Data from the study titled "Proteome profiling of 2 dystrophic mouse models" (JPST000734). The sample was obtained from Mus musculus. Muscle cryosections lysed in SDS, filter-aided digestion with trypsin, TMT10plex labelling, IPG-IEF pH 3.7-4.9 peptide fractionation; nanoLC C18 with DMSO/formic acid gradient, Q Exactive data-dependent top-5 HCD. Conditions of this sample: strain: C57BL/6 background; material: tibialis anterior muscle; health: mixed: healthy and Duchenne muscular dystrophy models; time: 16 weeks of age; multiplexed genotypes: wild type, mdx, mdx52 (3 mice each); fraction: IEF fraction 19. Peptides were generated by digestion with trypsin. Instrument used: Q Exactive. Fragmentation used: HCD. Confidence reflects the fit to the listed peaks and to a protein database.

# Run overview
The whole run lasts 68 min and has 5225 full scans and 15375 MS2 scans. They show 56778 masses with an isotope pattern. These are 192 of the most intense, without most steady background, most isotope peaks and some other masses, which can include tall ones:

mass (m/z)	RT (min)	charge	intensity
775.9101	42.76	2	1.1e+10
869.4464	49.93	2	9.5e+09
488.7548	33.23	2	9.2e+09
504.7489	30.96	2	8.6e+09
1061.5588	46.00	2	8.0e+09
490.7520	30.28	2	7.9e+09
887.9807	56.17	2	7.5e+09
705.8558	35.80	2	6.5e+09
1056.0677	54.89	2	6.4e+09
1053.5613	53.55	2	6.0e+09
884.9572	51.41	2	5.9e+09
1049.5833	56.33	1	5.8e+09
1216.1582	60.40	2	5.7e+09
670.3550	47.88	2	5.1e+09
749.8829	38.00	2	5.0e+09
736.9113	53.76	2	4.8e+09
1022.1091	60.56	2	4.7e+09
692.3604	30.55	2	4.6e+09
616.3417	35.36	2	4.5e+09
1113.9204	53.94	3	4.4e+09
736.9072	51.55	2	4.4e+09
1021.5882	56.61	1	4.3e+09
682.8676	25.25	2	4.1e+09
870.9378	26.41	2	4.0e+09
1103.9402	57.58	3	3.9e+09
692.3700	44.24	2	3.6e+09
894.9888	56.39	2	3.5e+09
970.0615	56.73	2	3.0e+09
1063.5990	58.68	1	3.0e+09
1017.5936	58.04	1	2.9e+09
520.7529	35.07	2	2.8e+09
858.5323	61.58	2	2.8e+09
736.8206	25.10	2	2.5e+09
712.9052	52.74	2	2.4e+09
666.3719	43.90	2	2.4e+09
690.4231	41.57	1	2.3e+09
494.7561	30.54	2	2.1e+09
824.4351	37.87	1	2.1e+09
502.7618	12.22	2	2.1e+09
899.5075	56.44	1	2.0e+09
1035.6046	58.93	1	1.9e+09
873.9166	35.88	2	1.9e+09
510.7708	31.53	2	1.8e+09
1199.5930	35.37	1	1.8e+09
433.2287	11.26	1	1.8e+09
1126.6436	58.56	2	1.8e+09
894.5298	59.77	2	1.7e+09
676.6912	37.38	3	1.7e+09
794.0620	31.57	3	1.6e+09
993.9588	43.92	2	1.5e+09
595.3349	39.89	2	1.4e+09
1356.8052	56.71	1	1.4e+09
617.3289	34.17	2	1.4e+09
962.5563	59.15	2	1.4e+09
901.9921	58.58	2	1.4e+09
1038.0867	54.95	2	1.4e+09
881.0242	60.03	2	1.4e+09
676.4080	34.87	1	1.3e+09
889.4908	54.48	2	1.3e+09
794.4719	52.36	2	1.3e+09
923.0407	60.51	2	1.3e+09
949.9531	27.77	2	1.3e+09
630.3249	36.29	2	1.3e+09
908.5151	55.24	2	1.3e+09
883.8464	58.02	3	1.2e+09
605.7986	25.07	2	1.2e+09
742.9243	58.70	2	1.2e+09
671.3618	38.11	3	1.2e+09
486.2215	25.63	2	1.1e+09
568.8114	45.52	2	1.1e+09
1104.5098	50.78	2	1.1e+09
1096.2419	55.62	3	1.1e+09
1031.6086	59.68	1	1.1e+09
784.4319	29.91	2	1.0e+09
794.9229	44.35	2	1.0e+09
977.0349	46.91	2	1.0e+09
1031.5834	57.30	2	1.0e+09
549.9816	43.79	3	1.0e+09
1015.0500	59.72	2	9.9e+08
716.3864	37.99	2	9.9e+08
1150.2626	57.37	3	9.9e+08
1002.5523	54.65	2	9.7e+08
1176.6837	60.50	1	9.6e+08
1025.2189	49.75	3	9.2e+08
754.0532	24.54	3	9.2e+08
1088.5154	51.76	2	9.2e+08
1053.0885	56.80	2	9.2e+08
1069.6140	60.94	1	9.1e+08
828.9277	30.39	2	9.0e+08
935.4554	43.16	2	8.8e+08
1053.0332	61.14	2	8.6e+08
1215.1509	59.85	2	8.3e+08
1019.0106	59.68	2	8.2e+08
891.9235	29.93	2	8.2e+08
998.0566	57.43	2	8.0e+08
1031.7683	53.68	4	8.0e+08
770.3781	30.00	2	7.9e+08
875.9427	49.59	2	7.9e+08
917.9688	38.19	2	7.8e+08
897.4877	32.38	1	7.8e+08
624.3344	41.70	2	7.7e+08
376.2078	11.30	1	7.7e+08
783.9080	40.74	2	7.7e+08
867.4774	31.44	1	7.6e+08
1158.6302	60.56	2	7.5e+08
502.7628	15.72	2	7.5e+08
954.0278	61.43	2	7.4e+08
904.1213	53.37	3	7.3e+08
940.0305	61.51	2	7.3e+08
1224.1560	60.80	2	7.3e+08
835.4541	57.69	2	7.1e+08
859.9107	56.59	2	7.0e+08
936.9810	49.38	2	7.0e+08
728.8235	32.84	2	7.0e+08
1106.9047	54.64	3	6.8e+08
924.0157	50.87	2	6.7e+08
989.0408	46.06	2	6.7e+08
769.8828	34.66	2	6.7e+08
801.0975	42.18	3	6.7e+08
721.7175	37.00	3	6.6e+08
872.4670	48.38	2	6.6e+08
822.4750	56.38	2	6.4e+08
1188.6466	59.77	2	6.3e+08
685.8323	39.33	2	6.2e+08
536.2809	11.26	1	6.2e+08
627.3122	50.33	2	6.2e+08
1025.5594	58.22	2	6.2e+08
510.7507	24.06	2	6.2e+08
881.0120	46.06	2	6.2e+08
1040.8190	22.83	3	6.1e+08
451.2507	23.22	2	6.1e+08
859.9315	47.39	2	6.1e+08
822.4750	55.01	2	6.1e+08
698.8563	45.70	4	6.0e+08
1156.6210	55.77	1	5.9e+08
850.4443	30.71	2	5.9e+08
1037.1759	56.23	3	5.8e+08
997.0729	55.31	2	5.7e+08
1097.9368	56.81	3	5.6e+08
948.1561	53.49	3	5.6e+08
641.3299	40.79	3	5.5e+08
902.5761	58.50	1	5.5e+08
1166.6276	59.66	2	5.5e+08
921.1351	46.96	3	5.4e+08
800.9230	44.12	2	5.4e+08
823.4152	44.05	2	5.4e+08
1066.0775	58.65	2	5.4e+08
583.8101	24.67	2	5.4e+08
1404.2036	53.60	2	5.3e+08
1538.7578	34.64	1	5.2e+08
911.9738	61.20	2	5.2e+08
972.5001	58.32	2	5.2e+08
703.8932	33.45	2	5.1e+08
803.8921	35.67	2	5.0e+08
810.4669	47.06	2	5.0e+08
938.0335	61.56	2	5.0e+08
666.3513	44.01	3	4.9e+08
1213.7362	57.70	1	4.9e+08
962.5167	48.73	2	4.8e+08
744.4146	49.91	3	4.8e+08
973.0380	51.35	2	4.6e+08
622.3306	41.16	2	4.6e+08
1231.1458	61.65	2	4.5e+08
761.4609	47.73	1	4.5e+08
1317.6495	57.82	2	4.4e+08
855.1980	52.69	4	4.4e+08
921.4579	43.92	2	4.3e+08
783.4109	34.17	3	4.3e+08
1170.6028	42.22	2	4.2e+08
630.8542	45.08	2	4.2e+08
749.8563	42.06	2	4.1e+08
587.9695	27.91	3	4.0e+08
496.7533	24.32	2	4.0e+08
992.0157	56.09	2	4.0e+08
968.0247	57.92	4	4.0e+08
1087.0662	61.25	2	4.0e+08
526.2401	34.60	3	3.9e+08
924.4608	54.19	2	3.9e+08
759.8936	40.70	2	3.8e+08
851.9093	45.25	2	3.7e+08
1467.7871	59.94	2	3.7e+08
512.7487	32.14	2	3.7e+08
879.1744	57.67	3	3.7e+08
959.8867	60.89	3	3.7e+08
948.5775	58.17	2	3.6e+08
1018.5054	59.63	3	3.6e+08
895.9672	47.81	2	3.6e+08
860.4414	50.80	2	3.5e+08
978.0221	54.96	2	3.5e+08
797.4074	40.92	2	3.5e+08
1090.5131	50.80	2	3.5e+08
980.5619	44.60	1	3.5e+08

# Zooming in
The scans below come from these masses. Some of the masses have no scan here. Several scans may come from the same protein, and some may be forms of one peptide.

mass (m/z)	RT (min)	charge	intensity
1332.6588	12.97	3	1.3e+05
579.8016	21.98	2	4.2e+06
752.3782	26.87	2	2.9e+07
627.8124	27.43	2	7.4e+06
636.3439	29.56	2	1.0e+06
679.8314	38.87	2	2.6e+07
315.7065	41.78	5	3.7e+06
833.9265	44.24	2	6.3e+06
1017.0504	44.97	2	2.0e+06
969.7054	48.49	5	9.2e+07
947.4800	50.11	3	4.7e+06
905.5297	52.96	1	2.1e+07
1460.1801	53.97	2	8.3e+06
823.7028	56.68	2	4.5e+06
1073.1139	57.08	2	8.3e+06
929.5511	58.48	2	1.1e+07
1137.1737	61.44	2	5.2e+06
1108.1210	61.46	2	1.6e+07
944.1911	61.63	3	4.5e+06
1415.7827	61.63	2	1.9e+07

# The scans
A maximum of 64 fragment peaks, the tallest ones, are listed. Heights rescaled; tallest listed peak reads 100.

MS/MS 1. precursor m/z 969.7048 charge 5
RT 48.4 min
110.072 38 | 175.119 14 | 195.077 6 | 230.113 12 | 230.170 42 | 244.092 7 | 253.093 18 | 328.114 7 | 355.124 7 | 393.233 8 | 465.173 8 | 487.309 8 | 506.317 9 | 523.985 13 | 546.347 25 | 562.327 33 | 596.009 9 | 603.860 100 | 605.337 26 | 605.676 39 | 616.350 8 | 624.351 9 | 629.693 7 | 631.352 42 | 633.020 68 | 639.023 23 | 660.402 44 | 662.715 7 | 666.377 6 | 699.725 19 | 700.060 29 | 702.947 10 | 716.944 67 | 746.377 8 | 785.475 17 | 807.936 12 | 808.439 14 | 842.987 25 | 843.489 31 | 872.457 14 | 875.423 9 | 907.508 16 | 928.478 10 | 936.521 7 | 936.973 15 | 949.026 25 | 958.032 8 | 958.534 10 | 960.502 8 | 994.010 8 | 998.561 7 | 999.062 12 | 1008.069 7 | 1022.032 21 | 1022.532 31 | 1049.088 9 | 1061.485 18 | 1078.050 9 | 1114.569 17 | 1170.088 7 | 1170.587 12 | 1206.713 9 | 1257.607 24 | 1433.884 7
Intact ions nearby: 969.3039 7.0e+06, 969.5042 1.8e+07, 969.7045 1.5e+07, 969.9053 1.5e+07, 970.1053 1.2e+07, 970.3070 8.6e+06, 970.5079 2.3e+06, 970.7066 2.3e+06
Annotation: 603.860 = b6^2; 716.944 = b8^2; 660.402 = b7^2; 230.170 = intact tag; 631.352 = y5; 605.676 = b11^3 iso1; 110.072 = Imm-H; 562.327 = b10^3; 1022.532 = y16^2 iso1; 843.489 = b10^2 iso1; 605.337 = b11^3; 842.987 = b10^2; 949.026 = b12-18^2; 546.347 = b5^2; 1257.607 = y11; 639.023 = b12^3; 1022.032 = y16^2; 253.093 = int(HD); 1061.485 = y9; 785.475 = b9^2; 1114.569 = y18^2; 907.508 = b11^2; 936.973 = y14^2; 808.439 = y12^2 iso1; 872.457 = y13^2; 175.119 = y1; 523.985 = b9^3; 807.936 = y12^2; 999.062 = b13-18^2 iso1; 230.113 = int(TQ); 1170.587 = y19-17^2 iso1; 958.534 = b12^2 iso1; 875.423 = y7; 1049.088 = b14-18^2; 506.317 = b2; 1206.713 = b6; 616.350 = int(EEK(+229.16)); 393.233 = b1; 487.309 = int(EK(+229.16)); 746.377 = y6; 958.032 = b12^2; 1170.088 = y19-17^2; 998.561 = b13-18^2; 244.092 = int(DQ)
Top candidate: (+229.16)-YILK(+229.16)DDILHDETVTQEDQGQGLEEK(+229.16)PVGEEDSQQLR at M+2
Chance of being right: 0.95
Protein: Cardiomyopathy-associated protein 5 (Cmya5, E9QLJ0)

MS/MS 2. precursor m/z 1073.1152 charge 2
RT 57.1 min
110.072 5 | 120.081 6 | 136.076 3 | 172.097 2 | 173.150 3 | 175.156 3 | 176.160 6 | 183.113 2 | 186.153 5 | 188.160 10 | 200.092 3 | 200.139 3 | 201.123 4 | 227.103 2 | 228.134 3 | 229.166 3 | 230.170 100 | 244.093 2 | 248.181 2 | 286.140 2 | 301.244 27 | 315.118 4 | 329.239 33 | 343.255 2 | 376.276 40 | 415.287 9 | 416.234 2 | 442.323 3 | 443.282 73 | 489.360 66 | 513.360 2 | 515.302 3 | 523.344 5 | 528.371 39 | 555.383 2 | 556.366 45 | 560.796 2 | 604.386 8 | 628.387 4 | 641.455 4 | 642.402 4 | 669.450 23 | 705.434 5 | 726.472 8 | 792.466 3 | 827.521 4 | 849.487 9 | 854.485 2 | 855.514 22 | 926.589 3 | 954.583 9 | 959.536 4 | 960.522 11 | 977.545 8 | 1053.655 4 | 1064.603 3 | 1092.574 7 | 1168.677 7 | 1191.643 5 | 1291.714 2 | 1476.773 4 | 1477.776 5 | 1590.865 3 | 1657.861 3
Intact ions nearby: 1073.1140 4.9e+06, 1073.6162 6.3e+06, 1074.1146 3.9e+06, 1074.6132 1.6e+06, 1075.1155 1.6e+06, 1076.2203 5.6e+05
Annotation: 230.170 = intact tag; 443.282 = b2; 489.360 = y2; 556.366 = b3; 376.276 = y1; 528.371 = a3; 329.239 = b1; 301.244 = a1; 669.450 = b4; 855.514 = b6; 960.522 = y7-17; 415.287 = a2; 849.487 = y6; 954.583 = b7; 726.472 = b5; 604.386 = y3; 977.545 = y7; 1168.677 = b9; 1092.574 = y8; 1191.643 = y9; 705.434 = y4; 1477.776 = y12 iso1; 641.455 = a4; 1476.773 = y12; 1053.655 = b8; 827.521 = a6; 959.536 = y7-18; 792.466 = y5; 926.589 = a7; 200.139 = int(NI-28); 1064.603 = parent-17^2; 228.134 = int(NI); 244.093 = int(DQ); 286.140 = int(GEV)
Top candidate: (+229.16)-VNIIGEVVDQGSTDLK(+229.16)
Chance of being right: 0.99
Protein: Gamma-adducin (Add3, Q9QYB5)

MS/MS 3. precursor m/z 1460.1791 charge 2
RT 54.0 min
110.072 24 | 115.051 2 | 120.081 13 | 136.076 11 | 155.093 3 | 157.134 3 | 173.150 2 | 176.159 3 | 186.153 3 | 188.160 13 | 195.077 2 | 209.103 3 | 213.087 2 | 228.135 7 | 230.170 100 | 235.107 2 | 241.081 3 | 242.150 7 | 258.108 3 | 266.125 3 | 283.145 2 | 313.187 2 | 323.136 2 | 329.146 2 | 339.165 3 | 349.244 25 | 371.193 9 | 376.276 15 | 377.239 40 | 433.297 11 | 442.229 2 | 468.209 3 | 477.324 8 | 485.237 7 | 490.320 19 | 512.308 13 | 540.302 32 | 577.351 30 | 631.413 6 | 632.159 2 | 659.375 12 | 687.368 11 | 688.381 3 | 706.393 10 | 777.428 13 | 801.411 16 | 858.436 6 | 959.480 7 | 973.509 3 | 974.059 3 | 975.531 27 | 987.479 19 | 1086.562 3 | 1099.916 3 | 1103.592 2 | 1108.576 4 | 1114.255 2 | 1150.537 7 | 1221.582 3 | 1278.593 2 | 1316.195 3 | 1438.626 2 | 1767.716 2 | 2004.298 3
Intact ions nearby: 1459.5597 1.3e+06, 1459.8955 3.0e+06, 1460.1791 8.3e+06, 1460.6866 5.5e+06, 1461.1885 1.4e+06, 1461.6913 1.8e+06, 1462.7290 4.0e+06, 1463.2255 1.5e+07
Annotation: 230.170 = intact tag; 377.239 = b1; 540.302 = b2; 577.351 = y4; 975.531 = y8; 349.244 = a1; 987.479 = b6; 490.320 = y3; 801.411 = b4; 376.276 = y1; 777.428 = y6; 120.081 = Imm-F; 512.308 = a2; 659.375 = a3; 433.297 = y2; 136.076 = Imm-Y; 687.368 = b3; 706.393 = y5; 1150.537 = b7; 959.480 = a6; 858.436 = b5; 688.381 = y5-18; 1221.582 = b8; 1086.562 = y9-17; 1278.593 = b9; 235.107 = int(YA); 1103.592 = y9; 115.051 = int(GG)
Top candidate: (+229.16)-FYFNGEYAGFDEM(+15.99)QPTAESGGK(+229.16)
Chance of being right: 0.99
Protein: Phosphoserine phosphatase (Psph, Q99LS3)

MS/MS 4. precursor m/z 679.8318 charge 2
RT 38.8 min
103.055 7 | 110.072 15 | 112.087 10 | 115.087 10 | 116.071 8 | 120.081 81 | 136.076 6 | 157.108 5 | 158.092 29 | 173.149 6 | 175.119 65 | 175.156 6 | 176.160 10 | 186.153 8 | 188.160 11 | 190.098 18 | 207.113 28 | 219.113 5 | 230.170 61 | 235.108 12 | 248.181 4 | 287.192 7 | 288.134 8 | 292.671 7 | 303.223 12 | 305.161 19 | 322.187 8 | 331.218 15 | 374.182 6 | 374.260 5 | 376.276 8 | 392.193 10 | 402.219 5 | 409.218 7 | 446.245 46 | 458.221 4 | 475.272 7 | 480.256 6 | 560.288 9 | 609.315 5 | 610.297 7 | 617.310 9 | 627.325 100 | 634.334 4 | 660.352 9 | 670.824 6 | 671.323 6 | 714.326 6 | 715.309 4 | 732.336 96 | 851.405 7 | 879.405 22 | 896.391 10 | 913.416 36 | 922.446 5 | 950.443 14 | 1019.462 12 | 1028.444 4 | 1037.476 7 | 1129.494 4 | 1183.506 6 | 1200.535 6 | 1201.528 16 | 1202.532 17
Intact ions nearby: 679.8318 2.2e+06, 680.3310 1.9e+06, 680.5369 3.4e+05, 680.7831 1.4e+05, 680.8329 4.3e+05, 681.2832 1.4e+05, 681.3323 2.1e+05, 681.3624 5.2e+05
Annotation: 627.325 = y5; 732.336 = b5; 120.081 = Imm-F; 175.119 = y1; 230.170 = intact tag; 446.245 = b2; 913.416 = y8; 158.092 = y1-17; 207.113 = int(SF-28); 879.405 = b6; 305.161 = y2-17; 331.218 = b1; 950.443 = b7; 235.108 = int(SF); 1019.462 = b8-18; 303.223 = a1; 392.193 = y3-17; 112.087 = Imm-R-17; 896.391 = y8-17; 617.310 = b4; 560.288 = b3; 322.187 = y2; 1037.476 = b8; 851.405 = a6; 409.218 = y3; 610.297 = y5-17; 480.256 = y4; 671.323 = parent-17^2; 670.824 = parent-18^2; 714.326 = b5-18; 609.315 = y5-18; 219.113 = int(FA); 922.446 = a7; 157.108 = y1-18; 1028.444 = y9; 715.309 = b5-17
Top candidate: (+229.16)-TDNGDFASFR
Chance of being right: 0.99
Protein: Histidine-rich glycoprotein (Hrg, Q9ESB3)

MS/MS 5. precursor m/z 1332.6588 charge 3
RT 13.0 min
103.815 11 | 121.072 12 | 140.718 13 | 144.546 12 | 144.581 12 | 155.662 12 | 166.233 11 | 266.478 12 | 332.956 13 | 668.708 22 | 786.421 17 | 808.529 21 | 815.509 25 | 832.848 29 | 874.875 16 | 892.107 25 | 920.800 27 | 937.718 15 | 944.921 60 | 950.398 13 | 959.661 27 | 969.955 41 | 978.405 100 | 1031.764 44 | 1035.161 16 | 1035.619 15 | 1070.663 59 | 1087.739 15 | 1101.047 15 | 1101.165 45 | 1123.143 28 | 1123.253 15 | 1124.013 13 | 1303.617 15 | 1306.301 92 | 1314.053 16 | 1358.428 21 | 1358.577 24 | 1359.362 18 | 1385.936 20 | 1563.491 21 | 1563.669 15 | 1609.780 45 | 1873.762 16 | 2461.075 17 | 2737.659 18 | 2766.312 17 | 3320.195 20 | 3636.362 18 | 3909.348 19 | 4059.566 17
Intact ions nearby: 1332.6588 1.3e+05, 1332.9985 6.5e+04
Annotation: no ion series assigned
Top candidate: unidentified

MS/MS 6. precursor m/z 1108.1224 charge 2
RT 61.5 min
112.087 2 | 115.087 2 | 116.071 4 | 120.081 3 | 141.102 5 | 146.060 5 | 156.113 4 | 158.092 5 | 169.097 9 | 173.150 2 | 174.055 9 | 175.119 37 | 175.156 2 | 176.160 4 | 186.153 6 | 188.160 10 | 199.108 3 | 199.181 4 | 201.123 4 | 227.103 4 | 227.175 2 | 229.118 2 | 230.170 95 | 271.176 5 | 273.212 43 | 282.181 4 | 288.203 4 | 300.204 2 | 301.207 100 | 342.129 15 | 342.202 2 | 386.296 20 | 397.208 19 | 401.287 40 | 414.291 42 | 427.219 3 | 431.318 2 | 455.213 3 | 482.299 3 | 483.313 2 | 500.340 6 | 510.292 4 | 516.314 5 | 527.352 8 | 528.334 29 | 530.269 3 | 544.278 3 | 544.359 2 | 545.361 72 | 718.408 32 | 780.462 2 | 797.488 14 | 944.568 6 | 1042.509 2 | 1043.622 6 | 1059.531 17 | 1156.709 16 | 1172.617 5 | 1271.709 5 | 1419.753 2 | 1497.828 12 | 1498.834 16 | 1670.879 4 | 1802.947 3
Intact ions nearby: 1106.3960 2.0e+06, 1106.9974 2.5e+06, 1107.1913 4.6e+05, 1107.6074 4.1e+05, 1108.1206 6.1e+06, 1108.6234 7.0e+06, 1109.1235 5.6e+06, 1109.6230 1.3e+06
Annotation: 301.207 = b1; 230.170 = intact tag; 273.212 = a1; 414.291 = b2; 401.287 = y3; 175.119 = y1; 718.408 = b4; 528.334 = b3; 386.296 = a2; 397.208 = int(PALD); 1059.531 = b7; 1156.709 = y10; 1498.834 = y13 iso1; 342.129 = int(PED); 797.488 = y7; 1497.828 = y13; 169.097 = int(PA); 500.340 = a3; 1043.622 = y9; 271.176 = y2-17; 141.102 = int(PA-28); 1172.617 = b8; 158.092 = y1-17; 516.314 = y4; 288.203 = y2; 510.292 = int(PALDI); 282.181 = int(PAL); 199.181 = int(IL-28); 227.103 = int(PE); 201.123 = int(DI-28); 1670.879 = y14-17; 120.081 = Imm-F; 199.108 = int(PE-28); 455.213 = int(PEDI); 780.462 = y7-17; 227.175 = int(IL); 229.118 = int(DI); 342.202 = int(LDI); 112.087 = Imm-R-17; 1042.509 = b7-17
Top candidate: (+229.16)-AINW(+3.99)PEDIVFPALDILR
Chance of being right: 0.90
Protein: Phospholipase A-2-activating protein (Plaa, P27612)

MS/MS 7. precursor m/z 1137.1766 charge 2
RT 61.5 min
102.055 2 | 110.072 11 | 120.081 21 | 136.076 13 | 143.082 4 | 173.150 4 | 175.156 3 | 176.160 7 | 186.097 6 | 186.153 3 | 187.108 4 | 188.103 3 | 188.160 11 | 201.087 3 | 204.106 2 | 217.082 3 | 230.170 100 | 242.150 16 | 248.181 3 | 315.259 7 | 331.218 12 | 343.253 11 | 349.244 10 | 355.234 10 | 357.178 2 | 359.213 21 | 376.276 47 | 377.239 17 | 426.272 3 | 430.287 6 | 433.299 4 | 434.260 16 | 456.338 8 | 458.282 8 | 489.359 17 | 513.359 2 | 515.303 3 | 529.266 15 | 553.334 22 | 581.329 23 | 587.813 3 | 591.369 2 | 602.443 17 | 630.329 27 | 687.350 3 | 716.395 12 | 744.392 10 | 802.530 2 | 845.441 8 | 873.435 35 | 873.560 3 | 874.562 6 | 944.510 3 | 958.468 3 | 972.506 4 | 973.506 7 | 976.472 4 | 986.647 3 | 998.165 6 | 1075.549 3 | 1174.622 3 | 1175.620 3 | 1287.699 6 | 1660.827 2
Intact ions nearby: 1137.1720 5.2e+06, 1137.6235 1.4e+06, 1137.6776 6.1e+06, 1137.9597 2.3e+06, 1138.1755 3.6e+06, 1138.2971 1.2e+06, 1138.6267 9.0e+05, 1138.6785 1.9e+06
Annotation: 230.170 = intact tag; 376.276 = y1; 630.329 = b4; 359.213 = b1; 489.359 = y2; 602.443 = y3; 331.218 = a1; 458.282 = b2; 430.287 = a2; 1287.699 = b11; 976.472 = b8; 958.468 = b8-18; 1075.549 = b9; 873.560 = y6; 1175.620 = b10 iso1; 1174.622 = b10; 687.350 = b5; 515.303 = b3; 986.647 = y7; 802.530 = y5; 102.055 = Imm-E
Top candidate: (+229.16)-EVGDGTTSVVIIAAELLK(+229.16)
Chance of being right: 0.99
Protein: T-complex protein 1 subunit alpha (Tcp1, P11983)

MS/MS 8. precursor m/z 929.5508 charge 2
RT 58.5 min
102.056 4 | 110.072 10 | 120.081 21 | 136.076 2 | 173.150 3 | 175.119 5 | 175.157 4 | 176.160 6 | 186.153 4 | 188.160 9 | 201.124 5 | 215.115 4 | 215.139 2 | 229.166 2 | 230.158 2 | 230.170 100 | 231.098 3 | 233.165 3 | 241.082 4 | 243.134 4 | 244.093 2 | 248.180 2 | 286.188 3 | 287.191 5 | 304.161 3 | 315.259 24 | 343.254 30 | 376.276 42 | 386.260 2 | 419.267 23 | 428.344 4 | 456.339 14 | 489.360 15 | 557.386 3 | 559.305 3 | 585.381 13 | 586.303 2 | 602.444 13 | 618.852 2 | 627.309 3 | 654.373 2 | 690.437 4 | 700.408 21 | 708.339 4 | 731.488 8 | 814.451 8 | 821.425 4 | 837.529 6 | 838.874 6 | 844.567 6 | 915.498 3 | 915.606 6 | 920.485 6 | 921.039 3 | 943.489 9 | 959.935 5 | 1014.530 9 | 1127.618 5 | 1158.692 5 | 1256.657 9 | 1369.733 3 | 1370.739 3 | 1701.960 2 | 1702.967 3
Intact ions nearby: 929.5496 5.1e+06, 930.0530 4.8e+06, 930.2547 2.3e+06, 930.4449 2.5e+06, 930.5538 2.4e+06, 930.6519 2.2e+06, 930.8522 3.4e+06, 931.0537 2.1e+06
Annotation: 230.170 = intact tag; 376.276 = y1; 343.254 = b1; 315.259 = a1; 700.408 = b3; 489.360 = y2; 602.444 = y3; 1014.530 = b6; 943.489 = b5; 1256.657 = b8; 731.488 = y4; 814.451 = b4; 844.567 = y5; 915.606 = y6; 1127.618 = b7; 1158.692 = y8; 102.056 = Imm-E; 921.039 = parent-17^2; 1370.739 = b9 iso1; 1369.733 = b9; 915.498 = a5
Top candidate: (+229.16)-LEK(+100.02)NEALELLK(+229.16)
Chance of being right: 0.50
Also possible: (+229.16)-LENK(+100.02)EALELLK(+229.16) (confidence 0.25); something unlisted (confidence 0.25)
The order of two neighbouring residues is in doubt.

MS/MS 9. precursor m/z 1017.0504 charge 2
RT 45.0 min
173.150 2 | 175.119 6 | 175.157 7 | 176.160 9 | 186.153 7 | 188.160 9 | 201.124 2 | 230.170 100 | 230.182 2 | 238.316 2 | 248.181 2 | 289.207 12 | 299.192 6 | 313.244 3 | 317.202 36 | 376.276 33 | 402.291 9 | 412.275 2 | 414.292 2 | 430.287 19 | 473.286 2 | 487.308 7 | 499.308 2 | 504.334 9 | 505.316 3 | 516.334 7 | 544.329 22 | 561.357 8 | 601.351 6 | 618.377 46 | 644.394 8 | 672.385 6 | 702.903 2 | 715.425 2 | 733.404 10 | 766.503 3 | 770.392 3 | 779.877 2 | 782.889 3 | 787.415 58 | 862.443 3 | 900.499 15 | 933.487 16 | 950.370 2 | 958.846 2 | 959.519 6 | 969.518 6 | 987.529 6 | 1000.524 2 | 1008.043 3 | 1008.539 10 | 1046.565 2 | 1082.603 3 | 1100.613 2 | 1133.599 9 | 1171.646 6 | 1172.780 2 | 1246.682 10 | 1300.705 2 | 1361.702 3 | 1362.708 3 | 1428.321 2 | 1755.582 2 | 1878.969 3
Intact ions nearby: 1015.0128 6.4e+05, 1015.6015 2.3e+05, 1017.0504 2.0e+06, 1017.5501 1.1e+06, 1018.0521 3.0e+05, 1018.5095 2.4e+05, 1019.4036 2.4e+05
Annotation: 230.170 = intact tag; 787.415 = b5; 618.377 = y3; 317.202 = b1; 376.276 = y1; 544.329 = b3; 430.287 = b2; 933.487 = y6; 900.499 = b6; 289.207 = a1; 733.404 = y4; 1246.682 = y9; 1008.539 = parent-17^2; 1133.599 = y8; 504.334 = y2; 402.291 = a2; 644.394 = a4; 487.308 = y2-17; 516.334 = a3; 1171.646 = b9; 969.518 = b7-18; 987.529 = b7; 672.385 = b4; 601.351 = y3-17; 1082.603 = b8-18; 862.443 = y5; 770.392 = b5-17; 1008.043 = parent-18^2; 1362.708 = y10 iso1; 1361.702 = y10; 201.124 = int(IS); 1300.705 = b10; 1046.565 = y7; 412.275 = b2-18; 1100.613 = b8
Top candidate: (+229.16)-SLNQDISLAEDNQK(+229.16)
Chance of being right: 0.99
Protein: Thyroid hormone receptor interactor 11 (Trip11, B2RY51)

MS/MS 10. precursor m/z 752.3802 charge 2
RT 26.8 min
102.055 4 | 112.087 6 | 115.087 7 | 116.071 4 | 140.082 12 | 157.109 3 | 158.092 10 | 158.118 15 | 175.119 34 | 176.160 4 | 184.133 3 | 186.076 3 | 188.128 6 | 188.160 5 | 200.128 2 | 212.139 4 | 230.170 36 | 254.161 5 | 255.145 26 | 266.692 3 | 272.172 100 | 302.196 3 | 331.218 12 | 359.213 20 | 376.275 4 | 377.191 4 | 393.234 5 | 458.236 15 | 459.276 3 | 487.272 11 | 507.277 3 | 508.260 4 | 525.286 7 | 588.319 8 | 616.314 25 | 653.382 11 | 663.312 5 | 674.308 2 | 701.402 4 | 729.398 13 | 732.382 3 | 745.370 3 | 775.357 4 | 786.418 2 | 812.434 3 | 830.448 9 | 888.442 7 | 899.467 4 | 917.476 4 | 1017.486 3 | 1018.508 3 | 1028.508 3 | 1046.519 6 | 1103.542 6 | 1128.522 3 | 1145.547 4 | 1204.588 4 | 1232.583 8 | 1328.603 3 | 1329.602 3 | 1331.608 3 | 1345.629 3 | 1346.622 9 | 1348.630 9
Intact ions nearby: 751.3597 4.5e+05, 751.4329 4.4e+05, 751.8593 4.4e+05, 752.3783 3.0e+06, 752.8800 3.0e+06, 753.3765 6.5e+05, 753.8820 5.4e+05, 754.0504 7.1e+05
Annotation: 272.172 = y2; 230.170 = intact tag; 175.119 = y1; 255.145 = y2-17; 616.314 = b3; 359.213 = b1; 458.236 = y4; 729.398 = b4; 331.218 = a1; 487.272 = b2; 158.092 = y1-17; 830.448 = b5; 588.319 = a3; 1232.583 = b9; 888.442 = y8; 112.087 = Imm-R-17; 1103.542 = b8; 1046.519 = b7; 254.161 = y2-18; 917.476 = b6; 899.467 = b6-18; 1204.588 = a9; 1145.547 = y10; 775.357 = y7; 102.055 = Imm-E; 701.402 = a4; 812.434 = b5-18; 1017.486 = y9; 1028.508 = b7-18; 157.109 = y1-18; 459.276 = a2; 1128.522 = y10-17; 674.308 = y6
Top candidate: (+229.16)-EQELTSEGEPR
Chance of being right: 0.99
Protein: Cardiomyopathy-associated protein 5 (Cmya5, E9QLJ0)

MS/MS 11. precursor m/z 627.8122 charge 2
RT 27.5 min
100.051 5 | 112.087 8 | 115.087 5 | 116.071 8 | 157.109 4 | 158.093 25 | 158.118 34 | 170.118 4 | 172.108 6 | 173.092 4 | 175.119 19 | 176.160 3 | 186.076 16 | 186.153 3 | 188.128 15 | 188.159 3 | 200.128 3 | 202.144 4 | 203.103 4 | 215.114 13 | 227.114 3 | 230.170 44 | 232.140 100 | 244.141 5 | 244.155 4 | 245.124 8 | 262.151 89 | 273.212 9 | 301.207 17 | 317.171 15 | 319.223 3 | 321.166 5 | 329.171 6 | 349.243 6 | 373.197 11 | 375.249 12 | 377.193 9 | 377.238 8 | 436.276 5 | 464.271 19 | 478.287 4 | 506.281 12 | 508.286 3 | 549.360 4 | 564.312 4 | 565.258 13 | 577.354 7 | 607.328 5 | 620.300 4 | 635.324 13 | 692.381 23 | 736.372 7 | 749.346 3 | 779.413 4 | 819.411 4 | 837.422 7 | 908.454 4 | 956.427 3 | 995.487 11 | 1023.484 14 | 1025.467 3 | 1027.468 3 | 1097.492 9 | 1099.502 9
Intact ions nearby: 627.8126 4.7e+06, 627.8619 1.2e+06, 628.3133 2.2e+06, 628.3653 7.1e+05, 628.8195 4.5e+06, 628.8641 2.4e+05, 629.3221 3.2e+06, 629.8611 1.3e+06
Annotation: no ion series assigned
Top candidate: no reliable match

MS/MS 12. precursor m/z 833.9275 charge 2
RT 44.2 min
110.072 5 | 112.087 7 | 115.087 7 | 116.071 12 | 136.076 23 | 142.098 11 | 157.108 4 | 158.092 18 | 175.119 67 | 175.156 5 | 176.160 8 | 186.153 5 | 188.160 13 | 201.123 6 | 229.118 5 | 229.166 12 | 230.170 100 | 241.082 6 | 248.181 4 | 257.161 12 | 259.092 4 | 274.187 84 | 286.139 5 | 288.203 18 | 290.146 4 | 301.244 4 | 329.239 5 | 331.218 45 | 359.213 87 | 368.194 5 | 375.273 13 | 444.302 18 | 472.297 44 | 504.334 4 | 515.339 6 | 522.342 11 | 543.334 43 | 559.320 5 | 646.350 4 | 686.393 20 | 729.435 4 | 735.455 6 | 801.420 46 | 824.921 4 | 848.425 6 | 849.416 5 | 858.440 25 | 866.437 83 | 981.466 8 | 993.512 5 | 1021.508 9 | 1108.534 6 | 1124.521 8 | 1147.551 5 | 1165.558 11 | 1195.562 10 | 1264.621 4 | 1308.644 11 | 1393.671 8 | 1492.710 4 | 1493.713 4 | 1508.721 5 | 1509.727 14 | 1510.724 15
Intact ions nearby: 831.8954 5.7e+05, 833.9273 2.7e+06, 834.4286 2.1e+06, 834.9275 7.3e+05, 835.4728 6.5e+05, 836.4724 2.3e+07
Annotation: 230.170 = intact tag; 359.213 = b1; 274.187 = y2; 866.437 = y8; 175.119 = y1; 801.420 = b5; 331.218 = a1; 472.297 = b2; 543.334 = b3; 858.440 = b6; 136.076 = Imm-Y; 686.393 = b4; 444.302 = a2; 158.092 = y1-17; 257.161 = y2-17; 1165.558 = b9; 1308.644 = y12; 1195.562 = y11; 1021.508 = b7; 981.466 = y9; 1124.521 = y10; 1393.671 = b11; 112.087 = Imm-R-17; 515.339 = a3; 241.082 = int(E(+14.02)D-18); 1108.534 = b8; 201.123 = int(VE-28); 848.425 = y8-18; 849.416 = y8-17; 559.320 = y5; 1147.551 = b9-18; 286.139 = int(GVE); 993.512 = a7; 229.118 = int(VE); 824.921 = parent-18^2; 259.092 = int(E(+14.02)D); 1264.621 = b10; 646.350 = y6; 157.108 = y1-18
Top candidate: (+229.16)-ELAE(+14.02)DGYSGVEVR
Chance of being right: 0.90
Protein: Small ribosomal subunit protein uS3 (Rps3, P62908)

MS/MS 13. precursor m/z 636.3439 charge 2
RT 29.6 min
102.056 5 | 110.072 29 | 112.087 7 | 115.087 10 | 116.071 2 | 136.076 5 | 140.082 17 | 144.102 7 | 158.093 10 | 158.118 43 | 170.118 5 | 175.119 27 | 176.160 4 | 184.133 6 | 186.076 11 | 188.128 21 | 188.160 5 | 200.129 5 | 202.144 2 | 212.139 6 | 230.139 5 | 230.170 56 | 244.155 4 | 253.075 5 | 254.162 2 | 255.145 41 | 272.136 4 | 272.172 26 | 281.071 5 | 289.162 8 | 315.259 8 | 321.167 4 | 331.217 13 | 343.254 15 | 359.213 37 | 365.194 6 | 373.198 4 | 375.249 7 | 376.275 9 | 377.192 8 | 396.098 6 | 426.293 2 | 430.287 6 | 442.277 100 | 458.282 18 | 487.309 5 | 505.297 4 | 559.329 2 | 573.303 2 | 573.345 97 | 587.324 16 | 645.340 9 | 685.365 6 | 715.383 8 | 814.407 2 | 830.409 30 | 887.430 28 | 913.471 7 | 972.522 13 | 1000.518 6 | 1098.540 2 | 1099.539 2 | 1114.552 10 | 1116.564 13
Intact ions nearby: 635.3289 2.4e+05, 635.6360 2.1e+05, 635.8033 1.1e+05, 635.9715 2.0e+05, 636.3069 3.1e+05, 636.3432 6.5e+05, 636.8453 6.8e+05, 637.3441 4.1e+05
Annotation: 442.277 = y4; 230.170 = intact tag; 255.145 = y2-17; 359.213 = b1; 830.409 = b5; 887.430 = b6; 175.119 = y1; 272.172 = y2; 458.282 = b2; 587.324 = b3; 972.522 = a7; 331.217 = a1; 158.093 = y1-17; 715.383 = b4; 913.471 = y8; 112.087 = Imm-R-17; 1000.518 = b7; 685.365 = y6; 430.287 = a2; 102.056 = Imm-E; 254.162 = y2-18; 814.407 = y7; 559.329 = a3
Top candidate: (+229.16)-EVEQN(+0.98)GIPR
Chance of being right: 0.99
Protein: Transmembrane and coiled-coil domains protein 1 (Tmcc1, Q69ZZ6)

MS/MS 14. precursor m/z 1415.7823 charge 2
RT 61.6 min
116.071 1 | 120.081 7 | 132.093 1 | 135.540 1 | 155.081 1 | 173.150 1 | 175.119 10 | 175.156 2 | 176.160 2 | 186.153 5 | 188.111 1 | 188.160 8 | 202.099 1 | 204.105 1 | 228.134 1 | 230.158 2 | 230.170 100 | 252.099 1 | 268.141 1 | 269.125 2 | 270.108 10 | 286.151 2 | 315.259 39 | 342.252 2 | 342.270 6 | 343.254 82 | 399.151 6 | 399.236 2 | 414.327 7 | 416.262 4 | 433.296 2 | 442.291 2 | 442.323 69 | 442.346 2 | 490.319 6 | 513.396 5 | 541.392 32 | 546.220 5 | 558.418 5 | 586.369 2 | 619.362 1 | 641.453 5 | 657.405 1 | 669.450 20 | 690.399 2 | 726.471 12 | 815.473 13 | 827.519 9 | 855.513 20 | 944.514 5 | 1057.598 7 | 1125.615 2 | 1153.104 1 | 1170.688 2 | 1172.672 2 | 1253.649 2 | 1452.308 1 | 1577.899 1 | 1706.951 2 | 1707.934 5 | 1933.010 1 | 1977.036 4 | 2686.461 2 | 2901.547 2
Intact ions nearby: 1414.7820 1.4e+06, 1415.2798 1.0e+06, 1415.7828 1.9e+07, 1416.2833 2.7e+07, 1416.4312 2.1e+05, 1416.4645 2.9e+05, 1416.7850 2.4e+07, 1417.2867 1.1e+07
Annotation: 230.170 = intact tag; 343.254 = b1; 442.323 = b2; 315.259 = a1; 541.392 = b3; 669.450 = b4; 855.513 = b6; 815.473 = y8; 726.471 = b5; 175.119 = y1; 270.108 = int(PGD); 827.519 = a6; 414.327 = a2; 120.081 = Imm-F; 1057.598 = y10; 399.151 = int(EPGD); 944.514 = y9; 546.220 = int(PGDEF); 513.396 = a3; 641.453 = a4; 416.262 = y3; 1170.688 = y11; 286.151 = y2-17; 1706.951 = y15; 586.369 = y5; 1253.649 = b10; 399.236 = y3-17; 155.081 = int(PG); 228.134 = int(VQ); 1577.899 = y14; 657.405 = y6
Top candidate: (+229.16)-IVVQGEPGDEFFIILEGTAAVLQR
Chance of being right: 0.99
Protein: cAMP-dependent protein kinase type I-alpha regulatory subunit (Prkar1a, Q9DBC7)

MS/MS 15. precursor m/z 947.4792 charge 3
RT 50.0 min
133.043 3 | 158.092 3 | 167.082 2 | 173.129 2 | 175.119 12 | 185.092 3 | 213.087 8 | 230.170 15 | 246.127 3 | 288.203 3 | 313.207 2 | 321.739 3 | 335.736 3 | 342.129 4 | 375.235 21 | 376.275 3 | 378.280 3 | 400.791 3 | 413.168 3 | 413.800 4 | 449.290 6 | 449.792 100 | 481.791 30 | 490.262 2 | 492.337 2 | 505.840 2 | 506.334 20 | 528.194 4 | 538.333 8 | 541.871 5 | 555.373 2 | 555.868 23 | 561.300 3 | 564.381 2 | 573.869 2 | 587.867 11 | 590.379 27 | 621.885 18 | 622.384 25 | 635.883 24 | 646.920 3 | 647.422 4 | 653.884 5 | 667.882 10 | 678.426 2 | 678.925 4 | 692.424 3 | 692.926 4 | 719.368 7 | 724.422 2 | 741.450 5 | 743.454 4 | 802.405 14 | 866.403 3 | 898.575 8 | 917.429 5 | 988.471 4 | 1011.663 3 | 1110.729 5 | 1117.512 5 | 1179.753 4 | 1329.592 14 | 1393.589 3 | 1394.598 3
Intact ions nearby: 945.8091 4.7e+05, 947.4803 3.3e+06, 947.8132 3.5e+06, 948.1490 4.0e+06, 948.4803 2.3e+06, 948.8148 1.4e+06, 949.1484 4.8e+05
Annotation: 481.791 = b4^2; 375.235 = y3; 230.170 = intact tag; 1329.592 = y13-64; 802.405 = y8-64; 175.119 = y1; 587.867 = b6^2; 667.882 = b7^2; 898.575 = b4-64; 538.333 = b5^2; 719.368 = y7; 917.429 = y9-64; 1110.729 = b6-64; 1117.512 = y11-64; 342.129 = int(PDE); 988.471 = y10-64; 528.194 = int(PDEAD); 1011.663 = b5-64; 561.300 = y5; 1394.598 = y13 iso1; 866.403 = y8; 133.043 = Imm-C(cam); 158.092 = y1-17; 1393.589 = y13; 288.203 = y2; 413.168 = int(PDEA); 490.262 = y4; 724.422 = b8^2
Top candidate: (+229.16)-M(+15.99)K(+229.16)LDIVC(+57.02)IPDEADM(+15.99)GTADSLR
Chance of being right: 0.99
Protein: Translation initiation factor eIF2B subunit gamma (Eif2b3, B1AUN2)

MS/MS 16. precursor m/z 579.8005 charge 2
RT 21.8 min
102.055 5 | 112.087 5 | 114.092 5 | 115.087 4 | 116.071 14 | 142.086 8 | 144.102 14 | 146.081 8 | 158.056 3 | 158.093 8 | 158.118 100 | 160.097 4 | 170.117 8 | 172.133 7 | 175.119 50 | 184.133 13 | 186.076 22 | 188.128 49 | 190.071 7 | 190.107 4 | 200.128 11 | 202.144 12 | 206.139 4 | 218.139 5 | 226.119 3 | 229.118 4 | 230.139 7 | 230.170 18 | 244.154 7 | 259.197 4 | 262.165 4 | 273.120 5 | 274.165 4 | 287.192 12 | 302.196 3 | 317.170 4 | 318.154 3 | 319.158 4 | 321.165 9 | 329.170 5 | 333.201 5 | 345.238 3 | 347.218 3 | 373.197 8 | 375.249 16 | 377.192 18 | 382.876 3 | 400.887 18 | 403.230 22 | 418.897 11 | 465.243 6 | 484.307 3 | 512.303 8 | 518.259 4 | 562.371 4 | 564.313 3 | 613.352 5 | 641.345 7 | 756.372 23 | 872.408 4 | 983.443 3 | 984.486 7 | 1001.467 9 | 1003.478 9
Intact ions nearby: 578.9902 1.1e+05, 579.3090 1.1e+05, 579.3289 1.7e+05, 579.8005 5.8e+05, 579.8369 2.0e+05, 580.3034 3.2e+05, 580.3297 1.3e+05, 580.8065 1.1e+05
Annotation: 175.119 = y1; 756.372 = b5; 403.230 = y3; 230.170 = intact tag; 287.192 = b1; 512.303 = b3; 158.093 = y1-17; 641.345 = b4; 984.486 = b7; 102.055 = Imm-E; 613.352 = a4; 112.087 = Imm-R-17; 273.120 = y2-17; 872.408 = y7; 518.259 = y4; 259.197 = a1; 484.307 = a3
Top candidate: (+229.16)-GPQEDLDR
Chance of being right: 0.98
Protein: Malonyl-CoA-acyl carrier protein transacylase, mitochondrial (Mcat, Q8R3F5)

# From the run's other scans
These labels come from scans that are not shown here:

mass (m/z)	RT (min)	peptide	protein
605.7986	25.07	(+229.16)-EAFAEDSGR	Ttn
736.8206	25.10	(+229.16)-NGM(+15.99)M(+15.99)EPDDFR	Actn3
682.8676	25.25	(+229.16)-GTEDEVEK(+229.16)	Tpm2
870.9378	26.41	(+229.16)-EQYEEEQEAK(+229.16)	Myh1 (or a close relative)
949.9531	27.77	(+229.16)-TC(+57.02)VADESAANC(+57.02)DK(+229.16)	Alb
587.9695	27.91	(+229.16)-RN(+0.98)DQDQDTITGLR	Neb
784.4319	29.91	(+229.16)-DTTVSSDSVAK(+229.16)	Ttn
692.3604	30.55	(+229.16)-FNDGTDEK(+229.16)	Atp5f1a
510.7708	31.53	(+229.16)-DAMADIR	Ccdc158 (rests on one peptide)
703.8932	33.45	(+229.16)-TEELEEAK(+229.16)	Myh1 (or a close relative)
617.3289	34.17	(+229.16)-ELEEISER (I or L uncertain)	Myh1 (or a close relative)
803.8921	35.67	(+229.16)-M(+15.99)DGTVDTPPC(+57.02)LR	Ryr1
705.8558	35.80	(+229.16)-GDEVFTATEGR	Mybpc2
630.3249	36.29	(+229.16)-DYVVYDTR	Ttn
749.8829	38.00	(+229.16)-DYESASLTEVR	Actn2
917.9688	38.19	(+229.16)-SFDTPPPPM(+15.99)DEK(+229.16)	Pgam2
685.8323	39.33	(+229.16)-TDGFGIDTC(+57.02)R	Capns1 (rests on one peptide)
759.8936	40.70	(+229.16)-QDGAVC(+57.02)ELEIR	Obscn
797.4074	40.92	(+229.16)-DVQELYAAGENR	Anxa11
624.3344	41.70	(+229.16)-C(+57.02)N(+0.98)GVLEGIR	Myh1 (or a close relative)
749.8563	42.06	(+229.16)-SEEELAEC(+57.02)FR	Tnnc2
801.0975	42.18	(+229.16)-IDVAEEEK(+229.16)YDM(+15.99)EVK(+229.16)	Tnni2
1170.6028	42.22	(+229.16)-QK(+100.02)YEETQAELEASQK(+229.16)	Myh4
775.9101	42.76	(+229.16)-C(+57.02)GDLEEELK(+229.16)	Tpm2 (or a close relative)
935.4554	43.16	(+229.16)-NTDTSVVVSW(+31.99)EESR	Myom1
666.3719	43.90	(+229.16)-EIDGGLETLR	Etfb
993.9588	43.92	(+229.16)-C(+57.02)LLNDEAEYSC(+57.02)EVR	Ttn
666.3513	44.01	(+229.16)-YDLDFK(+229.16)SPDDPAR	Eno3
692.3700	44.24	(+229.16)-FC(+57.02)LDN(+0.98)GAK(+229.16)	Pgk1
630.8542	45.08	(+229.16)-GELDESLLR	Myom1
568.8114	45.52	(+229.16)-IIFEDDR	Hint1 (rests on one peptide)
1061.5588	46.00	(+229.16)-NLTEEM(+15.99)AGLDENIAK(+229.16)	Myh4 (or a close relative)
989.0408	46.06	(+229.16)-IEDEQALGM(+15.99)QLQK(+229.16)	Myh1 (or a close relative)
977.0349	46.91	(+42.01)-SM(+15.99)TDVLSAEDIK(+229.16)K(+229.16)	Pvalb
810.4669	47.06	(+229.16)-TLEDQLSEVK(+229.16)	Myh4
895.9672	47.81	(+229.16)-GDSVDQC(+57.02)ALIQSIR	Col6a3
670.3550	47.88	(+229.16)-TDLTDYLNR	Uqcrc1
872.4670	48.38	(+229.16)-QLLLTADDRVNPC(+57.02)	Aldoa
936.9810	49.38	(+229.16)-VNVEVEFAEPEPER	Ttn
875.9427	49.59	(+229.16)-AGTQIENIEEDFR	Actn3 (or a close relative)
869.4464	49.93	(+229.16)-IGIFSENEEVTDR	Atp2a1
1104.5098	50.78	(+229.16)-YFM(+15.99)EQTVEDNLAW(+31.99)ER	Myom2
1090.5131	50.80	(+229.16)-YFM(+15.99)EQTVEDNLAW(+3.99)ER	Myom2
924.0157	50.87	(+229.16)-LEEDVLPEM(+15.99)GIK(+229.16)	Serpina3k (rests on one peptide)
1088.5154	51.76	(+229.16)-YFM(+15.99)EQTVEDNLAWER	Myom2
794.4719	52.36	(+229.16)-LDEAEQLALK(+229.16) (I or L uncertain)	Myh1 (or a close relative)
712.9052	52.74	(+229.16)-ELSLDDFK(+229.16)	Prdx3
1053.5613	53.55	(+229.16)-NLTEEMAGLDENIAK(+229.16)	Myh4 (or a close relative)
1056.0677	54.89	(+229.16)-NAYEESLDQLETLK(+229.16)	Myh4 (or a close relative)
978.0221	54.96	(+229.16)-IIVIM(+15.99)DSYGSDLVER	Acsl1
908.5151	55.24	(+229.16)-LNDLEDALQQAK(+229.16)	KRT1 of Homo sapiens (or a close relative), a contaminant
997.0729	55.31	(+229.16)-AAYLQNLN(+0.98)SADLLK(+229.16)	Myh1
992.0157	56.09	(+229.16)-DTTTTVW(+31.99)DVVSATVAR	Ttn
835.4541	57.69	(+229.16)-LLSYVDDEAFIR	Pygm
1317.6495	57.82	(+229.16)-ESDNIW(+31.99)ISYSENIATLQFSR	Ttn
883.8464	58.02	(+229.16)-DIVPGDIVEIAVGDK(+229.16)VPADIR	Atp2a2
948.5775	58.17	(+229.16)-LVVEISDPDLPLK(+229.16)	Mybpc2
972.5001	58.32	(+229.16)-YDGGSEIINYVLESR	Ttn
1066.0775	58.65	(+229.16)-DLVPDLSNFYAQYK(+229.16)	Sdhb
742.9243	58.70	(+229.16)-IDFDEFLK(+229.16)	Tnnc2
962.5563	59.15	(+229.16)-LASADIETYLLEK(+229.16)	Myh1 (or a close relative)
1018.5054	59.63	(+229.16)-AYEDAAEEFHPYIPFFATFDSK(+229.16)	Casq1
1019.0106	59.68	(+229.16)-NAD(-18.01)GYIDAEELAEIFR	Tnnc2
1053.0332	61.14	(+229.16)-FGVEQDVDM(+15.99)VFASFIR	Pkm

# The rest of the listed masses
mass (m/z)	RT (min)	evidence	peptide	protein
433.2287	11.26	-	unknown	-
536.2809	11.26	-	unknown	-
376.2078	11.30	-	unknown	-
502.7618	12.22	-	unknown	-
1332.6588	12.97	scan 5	unknown	-
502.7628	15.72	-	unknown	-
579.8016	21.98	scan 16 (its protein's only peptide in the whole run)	(+229.16)-GPQEDLDR	Mcat (rests on one peptide)
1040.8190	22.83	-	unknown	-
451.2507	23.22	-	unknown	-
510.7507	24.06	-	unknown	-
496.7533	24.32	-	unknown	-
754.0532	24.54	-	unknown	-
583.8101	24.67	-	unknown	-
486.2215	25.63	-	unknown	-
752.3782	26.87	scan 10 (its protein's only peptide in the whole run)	(+229.16)-EQELTSEGEPR	Cmya5 (rests on one peptide)
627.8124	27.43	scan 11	unknown	-
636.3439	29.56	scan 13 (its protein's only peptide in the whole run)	(+229.16)-EVEQN(+0.98)GIPR	Tmcc1 (rests on one peptide)
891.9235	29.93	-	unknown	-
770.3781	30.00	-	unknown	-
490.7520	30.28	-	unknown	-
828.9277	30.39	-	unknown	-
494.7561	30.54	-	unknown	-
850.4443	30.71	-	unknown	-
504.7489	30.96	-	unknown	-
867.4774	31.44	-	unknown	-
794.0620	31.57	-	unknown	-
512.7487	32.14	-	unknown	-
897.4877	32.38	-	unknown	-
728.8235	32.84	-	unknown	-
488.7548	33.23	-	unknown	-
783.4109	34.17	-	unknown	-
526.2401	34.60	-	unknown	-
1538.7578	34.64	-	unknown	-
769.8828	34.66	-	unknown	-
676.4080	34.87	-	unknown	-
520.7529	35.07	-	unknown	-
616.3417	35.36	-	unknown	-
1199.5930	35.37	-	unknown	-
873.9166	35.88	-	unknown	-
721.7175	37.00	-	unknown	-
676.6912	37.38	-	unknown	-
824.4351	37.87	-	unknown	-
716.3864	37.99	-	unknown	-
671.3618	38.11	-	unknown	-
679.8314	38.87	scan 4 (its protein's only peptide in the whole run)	(+229.16)-TDNGDFASFR	Hrg (rests on one peptide)
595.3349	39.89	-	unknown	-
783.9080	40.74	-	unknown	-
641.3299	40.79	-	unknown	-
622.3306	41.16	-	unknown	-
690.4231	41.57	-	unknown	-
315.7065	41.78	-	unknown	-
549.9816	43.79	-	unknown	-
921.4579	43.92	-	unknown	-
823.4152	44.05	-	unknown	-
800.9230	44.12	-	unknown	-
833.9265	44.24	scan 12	(+229.16)-ELAE(+14.02)DGYSGVEVR	Rps3
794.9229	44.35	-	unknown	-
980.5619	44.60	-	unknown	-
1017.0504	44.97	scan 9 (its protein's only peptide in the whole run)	(+229.16)-SLNQDISLAEDNQK(+229.16)	Trip11 (rests on one peptide)
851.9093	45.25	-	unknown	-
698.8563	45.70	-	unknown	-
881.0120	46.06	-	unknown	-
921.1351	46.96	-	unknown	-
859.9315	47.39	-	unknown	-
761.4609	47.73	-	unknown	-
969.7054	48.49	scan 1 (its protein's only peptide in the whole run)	(+229.16)-YILK(+229.16)DDILHDETVTQEDQGQGLEEK(+229.16)PVGEEDSQQLR at M+2	Cmya5 (rests on one peptide)
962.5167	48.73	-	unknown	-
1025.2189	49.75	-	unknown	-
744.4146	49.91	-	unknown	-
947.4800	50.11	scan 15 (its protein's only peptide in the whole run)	(+229.16)-M(+15.99)K(+229.16)LDIVC(+57.02)IPDEADM(+15.99)GTADSLR	Eif2b3 (rests on one peptide)
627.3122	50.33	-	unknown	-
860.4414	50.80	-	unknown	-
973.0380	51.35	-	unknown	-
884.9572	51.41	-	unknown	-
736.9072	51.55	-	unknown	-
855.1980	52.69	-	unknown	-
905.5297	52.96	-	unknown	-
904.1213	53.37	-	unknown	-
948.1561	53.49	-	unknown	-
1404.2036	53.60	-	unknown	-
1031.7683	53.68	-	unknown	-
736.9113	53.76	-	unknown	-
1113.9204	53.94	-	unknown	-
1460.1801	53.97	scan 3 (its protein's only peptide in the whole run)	(+229.16)-FYFNGEYAGFDEM(+15.99)QPTAESGGK(+229.16)	Psph (rests on one peptide)
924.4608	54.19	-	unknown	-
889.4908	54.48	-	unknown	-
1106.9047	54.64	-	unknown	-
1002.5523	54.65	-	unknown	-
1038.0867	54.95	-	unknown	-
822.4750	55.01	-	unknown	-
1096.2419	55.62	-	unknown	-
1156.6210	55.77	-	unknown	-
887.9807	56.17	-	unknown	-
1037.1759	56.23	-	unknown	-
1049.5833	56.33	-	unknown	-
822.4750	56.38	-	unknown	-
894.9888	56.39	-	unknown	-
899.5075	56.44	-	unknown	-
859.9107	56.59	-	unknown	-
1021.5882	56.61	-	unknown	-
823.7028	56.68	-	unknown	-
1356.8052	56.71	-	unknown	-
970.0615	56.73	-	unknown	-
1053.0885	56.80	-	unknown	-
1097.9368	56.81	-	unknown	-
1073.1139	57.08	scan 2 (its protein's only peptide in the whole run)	(+229.16)-VNIIGEVVDQGSTDLK(+229.16)	Add3 (rests on one peptide)
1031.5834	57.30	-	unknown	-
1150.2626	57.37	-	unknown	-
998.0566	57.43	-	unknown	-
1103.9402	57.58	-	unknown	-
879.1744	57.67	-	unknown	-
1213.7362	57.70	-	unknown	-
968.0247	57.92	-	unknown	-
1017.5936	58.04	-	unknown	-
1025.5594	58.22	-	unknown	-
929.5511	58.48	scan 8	(+229.16)-LEK(+100.02)NEALELLK(+229.16) (only a guess)	-
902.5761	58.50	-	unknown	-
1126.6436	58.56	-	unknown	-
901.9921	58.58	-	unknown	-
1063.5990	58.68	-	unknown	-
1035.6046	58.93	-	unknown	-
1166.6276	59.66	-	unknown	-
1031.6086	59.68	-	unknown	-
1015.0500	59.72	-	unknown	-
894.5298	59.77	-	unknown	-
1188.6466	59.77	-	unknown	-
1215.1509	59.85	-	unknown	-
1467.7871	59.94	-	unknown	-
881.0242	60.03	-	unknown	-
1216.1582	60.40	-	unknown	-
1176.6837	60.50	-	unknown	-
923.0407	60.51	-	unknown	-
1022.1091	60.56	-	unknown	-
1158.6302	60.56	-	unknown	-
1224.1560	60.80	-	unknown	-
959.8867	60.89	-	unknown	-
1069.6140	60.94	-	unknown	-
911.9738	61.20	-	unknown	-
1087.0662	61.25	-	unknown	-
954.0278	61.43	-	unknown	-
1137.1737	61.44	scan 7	(+229.16)-EVGDGTTSVVIIAAELLK(+229.16)	Tcp1
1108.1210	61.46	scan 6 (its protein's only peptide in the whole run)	(+229.16)-AINW(+3.99)PEDIVFPALDILR	Plaa (rests on one peptide)
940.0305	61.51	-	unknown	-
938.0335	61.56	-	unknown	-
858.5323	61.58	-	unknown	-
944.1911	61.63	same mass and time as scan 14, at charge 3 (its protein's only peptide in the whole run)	(+229.16)-IVVQGEPGDEFFIILEGTAAVLQR	Prkar1a (rests on one peptide)
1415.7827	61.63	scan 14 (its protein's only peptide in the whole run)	(+229.16)-IVVQGEPGDEFFIILEGTAAVLQR	Prkar1a (rests on one peptide)
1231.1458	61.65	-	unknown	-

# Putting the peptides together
- Scans 1 and 10: 2 peptides of Cardiomyopathy-associated protein 5 (Cmya5, E9QLJ0). These scans cover residues 2855-2890 and 3073-3083 of its 3676 residues.